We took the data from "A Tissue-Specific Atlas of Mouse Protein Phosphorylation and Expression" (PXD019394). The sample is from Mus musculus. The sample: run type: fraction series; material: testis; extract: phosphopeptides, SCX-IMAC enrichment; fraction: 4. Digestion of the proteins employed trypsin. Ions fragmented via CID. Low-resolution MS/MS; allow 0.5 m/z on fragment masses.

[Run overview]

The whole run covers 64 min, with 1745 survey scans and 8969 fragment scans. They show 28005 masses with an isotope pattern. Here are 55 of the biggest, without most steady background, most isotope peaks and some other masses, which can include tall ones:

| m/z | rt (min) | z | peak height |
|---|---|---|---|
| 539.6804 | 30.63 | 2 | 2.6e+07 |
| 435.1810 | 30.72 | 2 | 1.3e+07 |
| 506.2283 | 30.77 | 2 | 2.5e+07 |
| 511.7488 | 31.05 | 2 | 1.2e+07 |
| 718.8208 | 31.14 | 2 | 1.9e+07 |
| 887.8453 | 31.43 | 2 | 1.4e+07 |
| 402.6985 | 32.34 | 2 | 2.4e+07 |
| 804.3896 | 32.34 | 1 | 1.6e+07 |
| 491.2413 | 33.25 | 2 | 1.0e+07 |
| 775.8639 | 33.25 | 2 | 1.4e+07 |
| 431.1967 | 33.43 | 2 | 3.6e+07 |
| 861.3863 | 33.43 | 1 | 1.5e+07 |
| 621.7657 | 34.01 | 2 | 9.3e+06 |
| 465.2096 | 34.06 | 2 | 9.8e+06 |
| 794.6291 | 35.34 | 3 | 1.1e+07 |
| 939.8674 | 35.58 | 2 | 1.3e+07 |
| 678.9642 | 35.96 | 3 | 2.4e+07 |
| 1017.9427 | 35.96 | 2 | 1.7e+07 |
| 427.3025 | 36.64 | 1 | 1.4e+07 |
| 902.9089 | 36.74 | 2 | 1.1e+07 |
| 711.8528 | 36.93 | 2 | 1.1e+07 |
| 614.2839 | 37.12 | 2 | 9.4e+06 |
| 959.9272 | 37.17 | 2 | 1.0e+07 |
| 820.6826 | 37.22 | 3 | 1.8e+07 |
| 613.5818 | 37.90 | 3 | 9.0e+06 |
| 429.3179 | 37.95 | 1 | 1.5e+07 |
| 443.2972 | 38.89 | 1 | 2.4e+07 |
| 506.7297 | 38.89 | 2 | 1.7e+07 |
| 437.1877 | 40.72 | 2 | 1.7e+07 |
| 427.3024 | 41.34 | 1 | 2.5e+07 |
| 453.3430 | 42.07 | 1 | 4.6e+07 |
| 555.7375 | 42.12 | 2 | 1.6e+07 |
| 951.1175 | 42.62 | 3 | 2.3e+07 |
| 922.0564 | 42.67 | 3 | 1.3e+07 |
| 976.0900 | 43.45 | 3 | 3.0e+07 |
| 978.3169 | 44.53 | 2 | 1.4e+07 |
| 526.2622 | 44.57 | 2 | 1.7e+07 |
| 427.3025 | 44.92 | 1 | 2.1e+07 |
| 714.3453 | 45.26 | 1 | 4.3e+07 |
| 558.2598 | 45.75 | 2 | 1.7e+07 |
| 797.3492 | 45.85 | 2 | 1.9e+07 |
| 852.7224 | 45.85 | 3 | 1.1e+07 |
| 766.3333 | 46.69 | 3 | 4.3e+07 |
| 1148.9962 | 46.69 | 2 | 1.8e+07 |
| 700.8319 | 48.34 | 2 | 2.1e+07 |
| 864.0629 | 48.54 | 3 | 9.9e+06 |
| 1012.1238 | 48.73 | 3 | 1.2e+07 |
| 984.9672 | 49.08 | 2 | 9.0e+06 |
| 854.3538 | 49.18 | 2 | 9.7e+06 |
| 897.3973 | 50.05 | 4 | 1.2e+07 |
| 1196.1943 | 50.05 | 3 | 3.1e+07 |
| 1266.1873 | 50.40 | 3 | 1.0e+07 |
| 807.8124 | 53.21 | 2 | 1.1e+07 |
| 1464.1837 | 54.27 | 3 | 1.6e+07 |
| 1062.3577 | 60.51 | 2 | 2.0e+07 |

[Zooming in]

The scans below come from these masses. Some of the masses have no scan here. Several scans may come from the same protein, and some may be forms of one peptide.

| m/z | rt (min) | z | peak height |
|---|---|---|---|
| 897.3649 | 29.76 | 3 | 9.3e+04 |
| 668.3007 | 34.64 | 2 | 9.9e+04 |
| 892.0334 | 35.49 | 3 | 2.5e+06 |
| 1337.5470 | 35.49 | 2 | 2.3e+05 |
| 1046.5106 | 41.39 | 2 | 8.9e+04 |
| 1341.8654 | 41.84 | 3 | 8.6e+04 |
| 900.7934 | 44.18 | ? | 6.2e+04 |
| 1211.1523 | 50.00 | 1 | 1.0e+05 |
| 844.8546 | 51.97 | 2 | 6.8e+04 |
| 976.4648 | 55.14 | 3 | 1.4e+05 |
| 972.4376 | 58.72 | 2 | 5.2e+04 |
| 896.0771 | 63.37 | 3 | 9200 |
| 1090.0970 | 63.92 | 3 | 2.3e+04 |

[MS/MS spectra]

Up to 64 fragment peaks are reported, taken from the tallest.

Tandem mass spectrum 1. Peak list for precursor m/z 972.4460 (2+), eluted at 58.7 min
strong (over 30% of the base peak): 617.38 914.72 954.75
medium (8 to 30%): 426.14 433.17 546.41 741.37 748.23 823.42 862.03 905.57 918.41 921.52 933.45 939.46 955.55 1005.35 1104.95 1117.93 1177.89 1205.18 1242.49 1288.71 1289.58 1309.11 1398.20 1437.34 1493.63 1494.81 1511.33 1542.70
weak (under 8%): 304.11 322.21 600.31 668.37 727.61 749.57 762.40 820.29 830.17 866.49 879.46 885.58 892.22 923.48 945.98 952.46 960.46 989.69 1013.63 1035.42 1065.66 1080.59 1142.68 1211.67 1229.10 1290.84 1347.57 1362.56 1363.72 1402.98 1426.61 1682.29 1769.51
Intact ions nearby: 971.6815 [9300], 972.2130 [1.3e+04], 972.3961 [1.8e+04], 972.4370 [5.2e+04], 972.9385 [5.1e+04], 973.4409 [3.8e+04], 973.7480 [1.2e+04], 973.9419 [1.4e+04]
Sequences that fit:
* SSLNSS(+79.97)PWSGLMALGNSR (confidence 0.65)
* SSLNS(+79.97)SPWSGLMALGNSR (confidence 0.15)
* SS(+79.97)LNSSPWSGLMALGNSR (confidence 0.05)
The doubt is over which residue is modified.
Protein: Dolichyl-diphosphooligosaccharide--protein glycosyltransferase subunit STT3B (Stt3b, Q3TDQ1)
Assigned peaks (best match): y(4) = 433.17, y(5) = 546.41, y(6)-NH3 = 600.31, y(6) = 617.38, y(7) = 748.23, y(16)++ = 885.58, y(9) = 918.41, b(8)-H2O = 921.52, b(8) = 939.46, y(10) = 1005.35, y(12) = 1288.71, y(12) isotope = 1289.58, b(14)-H2O = 1493.63, b(14)-H2O isotope = 1494.81, y(14) = 1542.70

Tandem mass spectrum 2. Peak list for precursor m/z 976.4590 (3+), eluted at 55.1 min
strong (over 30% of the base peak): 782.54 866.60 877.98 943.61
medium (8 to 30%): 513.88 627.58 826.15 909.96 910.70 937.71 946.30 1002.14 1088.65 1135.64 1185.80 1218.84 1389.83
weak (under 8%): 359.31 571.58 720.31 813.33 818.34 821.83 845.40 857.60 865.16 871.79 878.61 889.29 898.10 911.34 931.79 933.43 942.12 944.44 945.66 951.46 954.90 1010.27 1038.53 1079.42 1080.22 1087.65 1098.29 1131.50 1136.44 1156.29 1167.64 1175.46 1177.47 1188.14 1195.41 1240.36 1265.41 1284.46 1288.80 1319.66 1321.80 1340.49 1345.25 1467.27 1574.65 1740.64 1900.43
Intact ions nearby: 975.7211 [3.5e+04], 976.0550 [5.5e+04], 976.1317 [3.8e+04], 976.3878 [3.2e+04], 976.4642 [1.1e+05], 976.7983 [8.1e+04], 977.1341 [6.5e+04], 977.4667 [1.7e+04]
Sequences that fit:
* S(+79.97)QPPS(+79.97)PGLIASPAPPDLDPEAVRDALR with an M+1 precursor (confidence 0.90)
* S(+79.97)Q(+0.98)PPS(+79.97)PGLIASPAPPDLDPEAVRDALR (confidence 0.05)
The extra dalton could be deamidation or an isotope peak.
Protein: Rootletin (Crocc, Q8CJ40)
Assigned peaks (best match): y(3) = 359.31, y(9)++ = 513.88, y(14)++ = 782.54, b(8)-H3PO4 = 826.15, y(16)-H2O++ = 857.60, y(16)++ = 866.60, y(25)+++ = 877.98, y(17)++ = 909.96, b(18)-H2O++ = 942.12, prec-H3PO4+++ = 943.61, y(18)++ = 945.66, y(19)++ = 1002.14, y(22)++ = 1135.64, b(11)-H2O = 1177.47, b(11) = 1195.41, b(16)-H3PO4 = 1574.65

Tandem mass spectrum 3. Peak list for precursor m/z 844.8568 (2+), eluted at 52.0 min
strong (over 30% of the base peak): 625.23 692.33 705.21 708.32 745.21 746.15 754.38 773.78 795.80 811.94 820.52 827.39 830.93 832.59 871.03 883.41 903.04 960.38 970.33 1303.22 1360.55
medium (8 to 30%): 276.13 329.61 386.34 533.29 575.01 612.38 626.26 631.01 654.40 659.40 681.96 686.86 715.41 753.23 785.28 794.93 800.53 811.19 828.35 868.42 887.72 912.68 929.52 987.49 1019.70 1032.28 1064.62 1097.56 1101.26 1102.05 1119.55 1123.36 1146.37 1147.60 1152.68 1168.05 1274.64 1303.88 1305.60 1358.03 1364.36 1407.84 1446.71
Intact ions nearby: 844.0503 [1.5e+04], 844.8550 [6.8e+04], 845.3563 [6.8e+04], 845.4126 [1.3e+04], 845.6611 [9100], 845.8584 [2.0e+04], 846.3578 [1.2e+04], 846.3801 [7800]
Sequences that fit:
* DMHAAVT(+79.97)PESAIGFY (confidence 0.99)
Protein: Intraflagellar transport protein 57 homolog (Ift57, Q8BXG3)
Assigned peaks: b(6) = 625.23, b(6) isotope = 626.26, b(14)-H3PO4++ = 705.21, b(7)-H3PO4 = 708.32, b(14)++ = 754.38, prec-H3PO4++ = 795.80, y(8) = 883.41, b(9) = 1032.28, y(12) = 1305.60, b(13) = 1360.55

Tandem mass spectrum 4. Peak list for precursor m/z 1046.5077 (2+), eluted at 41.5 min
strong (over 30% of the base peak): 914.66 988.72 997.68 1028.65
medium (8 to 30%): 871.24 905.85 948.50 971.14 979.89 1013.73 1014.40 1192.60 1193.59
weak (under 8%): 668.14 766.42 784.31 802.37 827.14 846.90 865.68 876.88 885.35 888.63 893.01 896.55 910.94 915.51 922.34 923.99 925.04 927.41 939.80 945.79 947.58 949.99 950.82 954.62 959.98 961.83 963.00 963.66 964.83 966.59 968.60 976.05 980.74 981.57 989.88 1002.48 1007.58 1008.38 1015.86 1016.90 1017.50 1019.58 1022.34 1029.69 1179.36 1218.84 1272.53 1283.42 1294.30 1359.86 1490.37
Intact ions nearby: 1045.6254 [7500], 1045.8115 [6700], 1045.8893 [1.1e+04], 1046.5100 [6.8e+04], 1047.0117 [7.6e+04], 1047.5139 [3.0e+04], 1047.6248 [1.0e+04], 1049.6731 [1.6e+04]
Sequences that fit:
* S(+79.97)PSGPVKSPPLS(+79.97)PVGTTPVK (confidence 0.35)
* S(+79.97)PSGPVKS(+79.97)PPLSPVGTTPVK (confidence 0.35)
* SPSGPVKS(+79.97)PPLS(+79.97)PVGTTPVK (confidence 0.10)
* S(+79.97)PSGPVKSPPLSPVGTT(+79.97)PVK (confidence 0.05)
The doubt is over which residue is modified.
Protein: Ashwin (Q922M7)
Assigned peaks (best match): b(8)-H2O = 802.37, y(17)++ = 871.24, y(18)++ = 914.66, y(9)-NH3 = 948.50, prec-H3PO4++ = 997.68, b(10) = 1014.40, y(12) = 1272.53

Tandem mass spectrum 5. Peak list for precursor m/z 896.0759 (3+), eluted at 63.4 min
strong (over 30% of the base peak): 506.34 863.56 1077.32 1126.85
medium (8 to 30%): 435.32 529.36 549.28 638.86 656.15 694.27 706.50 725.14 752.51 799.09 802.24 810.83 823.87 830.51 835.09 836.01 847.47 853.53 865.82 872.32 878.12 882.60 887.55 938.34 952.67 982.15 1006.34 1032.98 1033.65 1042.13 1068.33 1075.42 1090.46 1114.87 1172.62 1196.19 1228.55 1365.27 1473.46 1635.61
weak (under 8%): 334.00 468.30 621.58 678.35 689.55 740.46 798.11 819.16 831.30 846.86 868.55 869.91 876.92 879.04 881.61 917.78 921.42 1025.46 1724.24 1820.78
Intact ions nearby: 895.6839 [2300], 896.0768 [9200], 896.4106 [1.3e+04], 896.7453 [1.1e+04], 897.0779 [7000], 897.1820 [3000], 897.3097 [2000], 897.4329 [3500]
Sequences that fit:
* DARPPS(+79.97)S(+79.97)PPMPVIDNVFSLAPYR (confidence 0.90)
Protein: Uncharacterized protein C15orf39 homolog (Q3TEI4)
Assigned peaks: y(3) = 435.32, y(4) = 506.34, y(6) = 706.50, b(14)++ = 810.83, b(15)-H3PO4++ = 819.16, y(7) = 853.53, prec-H3PO4+++ = 863.56, b(16)-H3PO4++ = 868.55, b(16)++ = 917.78, y(8) = 952.67, b(17)-H2O++ = 982.15, b(18)-H2O++ = 1025.46, b(19)-H3PO4++ = 1042.13, y(18)++ or y(19)-H3PO4++ = 1075.42, b(20)-H3PO4++ = 1077.32, b(20)++ = 1126.85, y(20)++ = 1172.62

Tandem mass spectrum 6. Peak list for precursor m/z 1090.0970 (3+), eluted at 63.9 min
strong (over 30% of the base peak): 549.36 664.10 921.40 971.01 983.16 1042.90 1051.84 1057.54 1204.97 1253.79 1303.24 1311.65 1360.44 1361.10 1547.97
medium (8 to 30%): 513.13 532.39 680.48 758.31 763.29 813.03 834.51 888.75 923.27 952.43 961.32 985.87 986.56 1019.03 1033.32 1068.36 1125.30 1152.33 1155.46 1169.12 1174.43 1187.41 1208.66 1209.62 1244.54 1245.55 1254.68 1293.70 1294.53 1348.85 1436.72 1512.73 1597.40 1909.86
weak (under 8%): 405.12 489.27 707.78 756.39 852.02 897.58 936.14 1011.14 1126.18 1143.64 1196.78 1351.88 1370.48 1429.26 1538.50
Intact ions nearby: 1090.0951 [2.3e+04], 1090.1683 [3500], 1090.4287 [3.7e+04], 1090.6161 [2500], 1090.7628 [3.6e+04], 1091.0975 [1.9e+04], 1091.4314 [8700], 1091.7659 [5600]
Sequences that fit:
* S(+79.97)AVHYDEDSGS(+79.97)EEETLQYFSAVDPNYR (confidence 0.25)
* S(+79.97)AVHYDEDS(+79.97)GSEEETLQYFSAVDPNYR (confidence 0.15)
* S(+79.97)AVHYDEDSGSEEET(+79.97)LQYFSAVDPNYR (confidence 0.10)
* SAVHYDEDS(+79.97)GS(+79.97)EEETLQYFSAVDPNYR (confidence 0.10)
The doubt is over which residue is modified.
Protein: Autophagy-related protein 2 homolog B (Atg2b, Q80XK6), if the peptide is right
Assigned peaks (best match): y(4)-NH3 = 532.39, y(4) = 549.36, y(5) = 664.10, y(11)++ = 680.48, y(6) = 763.29, y(7) = 834.51, y(14)++ = 852.02, y(8) = 921.40, b(9)-H3PO4 = 986.56, b(18)-H3PO4++ = 1051.84, prec-H3PO4+++ = 1057.54, y(9) = 1068.36, b(19)-H3PO4++ = 1125.30, b(20)-H3PO4++ = 1169.12, b(19)++ = 1174.43, b(21)-H2O++ = 1244.54, b(21)++ = 1253.79, b(22)++ = 1303.24, b(23)-H3PO4++ = 1311.65, y(23)-H3PO4++ = 1348.85, b(23)++ or b(24)-H3PO4++ = 1360.44, b(26)++ = 1547.97, b(16) = 1909.86

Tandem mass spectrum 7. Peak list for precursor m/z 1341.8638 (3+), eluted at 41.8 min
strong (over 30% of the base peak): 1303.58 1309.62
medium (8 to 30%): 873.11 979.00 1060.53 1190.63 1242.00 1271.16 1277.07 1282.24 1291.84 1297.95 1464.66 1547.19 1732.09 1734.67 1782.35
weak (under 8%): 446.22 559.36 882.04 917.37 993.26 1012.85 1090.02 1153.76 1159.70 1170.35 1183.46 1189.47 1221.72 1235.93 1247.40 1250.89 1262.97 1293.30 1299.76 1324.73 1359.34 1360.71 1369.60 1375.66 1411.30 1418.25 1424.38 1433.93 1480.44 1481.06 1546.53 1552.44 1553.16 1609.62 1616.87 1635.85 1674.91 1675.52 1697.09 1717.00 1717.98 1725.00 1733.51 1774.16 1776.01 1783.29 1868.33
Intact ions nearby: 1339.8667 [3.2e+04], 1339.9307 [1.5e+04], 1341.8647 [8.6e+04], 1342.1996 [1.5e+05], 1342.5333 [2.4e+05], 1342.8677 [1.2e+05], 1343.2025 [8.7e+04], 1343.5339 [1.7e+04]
Sequences that fit:
* SDQEPTEQEDEQEGDNAS(+79.97)LS(+79.97)SRELEEQEDLSSPR (confidence 0.30)
* SDQEPTEQEDEQEGDNAS(+79.97)LSS(+79.97)RELEEQEDLSSPR (confidence 0.25)
* SDQEPTEQEDEQEGDNASLS(+79.97)S(+79.97)RELEEQEDLSSPR (confidence 0.10)
* S(+79.97)DQEPTEQEDEQEGDNAS(+79.97)LSSRELEEQEDLSSPR (confidence 0.05)
The doubt is over which residue is modified.
Protein: Dynein regulatory complex protein 1 (Drc1, Q3USS3), if the peptide is right
Assigned peaks (best match): y(4) = 446.22, y(5) = 559.36, y(9) = 1060.53, y(10) = 1189.47, y(32)-H3PO4+++ = 1242.00, prec-H3PO4+++ = 1309.62, b(24)++ = 1418.25, b(25)-H3PO4++ = 1433.93, b(26)++ = 1547.19, y(29)++ = 1734.67

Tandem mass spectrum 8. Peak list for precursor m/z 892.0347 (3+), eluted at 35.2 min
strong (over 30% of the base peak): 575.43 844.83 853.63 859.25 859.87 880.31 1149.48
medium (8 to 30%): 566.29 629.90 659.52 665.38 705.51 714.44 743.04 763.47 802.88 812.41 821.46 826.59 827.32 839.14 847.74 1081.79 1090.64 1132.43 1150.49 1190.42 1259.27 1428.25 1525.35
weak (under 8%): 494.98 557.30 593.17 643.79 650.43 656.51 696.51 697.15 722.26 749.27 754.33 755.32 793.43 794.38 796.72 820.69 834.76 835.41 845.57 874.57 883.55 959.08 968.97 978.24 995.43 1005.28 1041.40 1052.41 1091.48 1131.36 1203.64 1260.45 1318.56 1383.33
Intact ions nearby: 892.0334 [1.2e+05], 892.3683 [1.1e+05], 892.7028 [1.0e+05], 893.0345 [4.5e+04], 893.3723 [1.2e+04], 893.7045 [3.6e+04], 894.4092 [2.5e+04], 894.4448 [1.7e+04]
Sequences that fit:
* TS(+79.97)PEPQRENAS(+79.97)PAPGTTAEEAMSR (confidence 0.90)
* T(+79.97)SPEPQRENAS(+79.97)PAPGTTAEEAMSR (confidence 0.10)
The doubt is over which residue is modified.
Protein: Large proline-rich protein BAG6 (Bag6, Q9Z1R2)
Assigned peaks (best match): y(11)++ = 575.43, y(5) = 593.17, y(13)++ = 659.52, b(13)-H3PO4++ = 714.44, y(6) = 722.26, y(14)++ = 743.04, b(13)-H2O++ = 754.33, b(13)++ = 763.47, y(7) = 793.43, y(22)+++ or b(14)-H2O++ = 802.88, y(16)-H2O++ = 826.59, y(16)++ = 835.41, prec-H3PO4+++ = 859.87, y(9) = 995.43, b(8) = 1005.28, y(10) = 1052.41, y(20)++ = 1090.64, y(11)-NH3 or b(21)-H2O++ = 1132.43, y(11) = 1149.48, y(11) isotope = 1150.49, b(10) = 1190.42, b(13) = 1525.35

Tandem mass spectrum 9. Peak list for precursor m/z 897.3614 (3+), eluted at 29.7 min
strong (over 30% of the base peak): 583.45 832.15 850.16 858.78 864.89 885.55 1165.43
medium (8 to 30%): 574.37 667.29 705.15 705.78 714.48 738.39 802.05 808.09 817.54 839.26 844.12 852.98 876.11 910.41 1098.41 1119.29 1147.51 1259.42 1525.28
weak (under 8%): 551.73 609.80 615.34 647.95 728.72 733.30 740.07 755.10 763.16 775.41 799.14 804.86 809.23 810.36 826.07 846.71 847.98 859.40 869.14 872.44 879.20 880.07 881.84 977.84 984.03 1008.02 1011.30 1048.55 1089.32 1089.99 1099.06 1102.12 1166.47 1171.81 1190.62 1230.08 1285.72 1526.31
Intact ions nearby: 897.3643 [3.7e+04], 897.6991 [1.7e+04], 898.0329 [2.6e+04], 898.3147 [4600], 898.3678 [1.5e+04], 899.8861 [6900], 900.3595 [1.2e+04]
Relative to scan 8, this peptide measures about 15.98 Da heavier. The peaks in common include scan 8's b(13). Moved by the same mass, divided by the ion's charge: that scan's y(6) to 738.39, y(9) to 1011.30, y(11) to 1165.43, y(11)++ to 583.45, y(13)++ to 667.29.
Sequences that fit:
* TS(+79.97)PEPQRENAS(+79.97)PAPGTTAEEAM(+15.99)SR (confidence 0.80)
* T(+79.97)SPEPQRENAS(+79.97)PAPGTTAEEAM(+15.99)SR (confidence 0.10)
The doubt is over which residue is modified.
Protein: Large proline-rich protein BAG6 (Bag6, Q9Z1R2)
Assigned peaks (best match): y(11)++ = 583.45, y(13)++ = 667.29, b(13)-H3PO4++ = 714.48, y(6) = 738.39, y(22)+++ = 808.09, y(17)-H3PO4++ = 858.78, prec-H3PO4+++ = 864.89, b(7) = 876.11, y(8) = 910.41, y(9) = 1011.30, y(20)++ = 1098.41, b(9) = 1119.29, y(11)-H2O = 1147.51, y(11) = 1165.43, y(11) isotope = 1166.47, b(11)-H3PO4 = 1259.42, b(13) = 1525.28, b(13) isotope = 1526.31

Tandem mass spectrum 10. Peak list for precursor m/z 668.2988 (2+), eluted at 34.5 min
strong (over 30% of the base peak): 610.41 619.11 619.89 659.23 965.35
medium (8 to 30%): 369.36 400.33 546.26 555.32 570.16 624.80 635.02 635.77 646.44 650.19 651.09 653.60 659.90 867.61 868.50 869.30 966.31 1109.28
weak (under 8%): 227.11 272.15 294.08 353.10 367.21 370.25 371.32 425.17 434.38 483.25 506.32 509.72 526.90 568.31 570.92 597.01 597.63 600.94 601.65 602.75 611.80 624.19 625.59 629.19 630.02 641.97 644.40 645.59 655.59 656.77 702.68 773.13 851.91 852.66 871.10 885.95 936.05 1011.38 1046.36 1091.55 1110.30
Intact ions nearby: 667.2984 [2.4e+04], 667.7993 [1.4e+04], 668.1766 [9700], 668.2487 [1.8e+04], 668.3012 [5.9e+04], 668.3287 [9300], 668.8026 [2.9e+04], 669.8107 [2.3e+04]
Sequences that fit:
* LLGSPGS(+79.97)EDGAPR (confidence 0.99)
Protein: (3R)-3-hydroxyacyl-CoA dehydrogenase (Hsd17b8, P50171)
Assigned peaks: b(2) = 227.11, y(2) = 272.15, y(4) = 400.33, y(9)++ = 483.25, y(10)++ = 526.90, y(11)-H2O++ = 546.26, y(11)++ = 555.32, y(12)++ = 611.80, prec-H3PO4++ = 619.11, y(6) = 644.40, prec-H2O++ = 659.23, y(9)-H3PO4 = 867.61, y(9) = 965.35, y(9) isotope = 966.31, y(11)-H3PO4 = 1011.38, b(11)-H2O = 1046.36, y(11)-H2O = 1091.55, y(11) = 1109.28, y(11) isotope = 1110.30

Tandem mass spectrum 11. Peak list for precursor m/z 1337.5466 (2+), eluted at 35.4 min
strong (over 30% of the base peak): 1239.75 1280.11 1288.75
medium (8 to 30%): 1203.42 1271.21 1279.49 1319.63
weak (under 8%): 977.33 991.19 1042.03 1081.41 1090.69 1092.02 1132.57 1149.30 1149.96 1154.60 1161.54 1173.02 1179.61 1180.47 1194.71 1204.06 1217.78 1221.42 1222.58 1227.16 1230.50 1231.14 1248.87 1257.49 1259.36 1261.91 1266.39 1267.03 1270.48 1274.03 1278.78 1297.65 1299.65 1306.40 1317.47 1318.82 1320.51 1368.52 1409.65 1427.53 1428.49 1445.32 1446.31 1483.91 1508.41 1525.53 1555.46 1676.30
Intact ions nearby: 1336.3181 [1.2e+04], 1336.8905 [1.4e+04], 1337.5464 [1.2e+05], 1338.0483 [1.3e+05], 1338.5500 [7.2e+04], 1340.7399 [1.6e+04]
Sequences that fit:
* TS(+79.97)PEPQRENAS(+79.97)PAPGTTAEEAMSR (confidence 0.80)
* T(+79.97)SPEPQRENAS(+79.97)PAPGTTAEEAMSR (confidence 0.05)
The doubt is over which residue is modified.
Protein: Large proline-rich protein BAG6 (Bag6, Q9Z1R2)
Assigned peaks (best match): y(11) = 1149.30, y(22)++ or y(12)-NH3 = 1203.42, b(11)-H3PO4 = 1259.36, prec-H3PO4++ = 1288.75, y(13) = 1317.47, b(13)-H3PO4 = 1427.53, b(13) = 1525.53

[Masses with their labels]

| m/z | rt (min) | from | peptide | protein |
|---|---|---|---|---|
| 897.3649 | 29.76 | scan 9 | TS(+79.97)PEPQRENAS(+79.97)PAPGTTAEEAM(+15.99)SR (site uncertain) | Bag6 |
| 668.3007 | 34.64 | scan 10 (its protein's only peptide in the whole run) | LLGSPGS(+79.97)EDGAPR | Hsd17b8 (rests on one peptide) |
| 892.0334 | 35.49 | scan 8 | TS(+79.97)PEPQRENAS(+79.97)PAPGTTAEEAMSR (site uncertain) | Bag6 |
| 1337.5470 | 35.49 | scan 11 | TS(+79.97)PEPQRENAS(+79.97)PAPGTTAEEAMSR (site uncertain) | Bag6 |
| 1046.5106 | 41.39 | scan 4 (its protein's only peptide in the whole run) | S(+79.97)PSGPVKSPPLS(+79.97)PVGTTPVK (site uncertain) | Ashwin (Q922M7) (rests on one peptide) |
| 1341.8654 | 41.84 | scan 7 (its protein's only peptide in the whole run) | SDQEPTEQEDEQEGDNAS(+79.97)LS(+79.97)SRELEEQEDLSSPR (only a guess) | Drc1, if the peptide is right (rests on one peptide) |
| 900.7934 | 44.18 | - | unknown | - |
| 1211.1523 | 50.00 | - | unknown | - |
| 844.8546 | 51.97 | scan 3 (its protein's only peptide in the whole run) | DMHAAVT(+79.97)PESAIGFY | Ift57 (rests on one peptide) |
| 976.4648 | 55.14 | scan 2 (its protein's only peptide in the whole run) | S(+79.97)QPPS(+79.97)PGLIASPAPPDLDPEAVRDALR with an M+1 precursor | Crocc (rests on one peptide) |
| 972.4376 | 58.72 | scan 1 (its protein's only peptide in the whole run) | SSLNSS(+79.97)PWSGLMALGNSR (site uncertain) | Stt3b (rests on one peptide) |
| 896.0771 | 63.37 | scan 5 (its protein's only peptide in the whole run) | DARPPS(+79.97)S(+79.97)PPMPVIDNVFSLAPYR | Uncharacterized protein C15orf39 homolog (Q3TEI4) (rests on one peptide) |
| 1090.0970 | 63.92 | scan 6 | S(+79.97)AVHYDEDSGS(+79.97)EEETLQYFSAVDPNYR (only a guess) | Atg2b, if the peptide is right |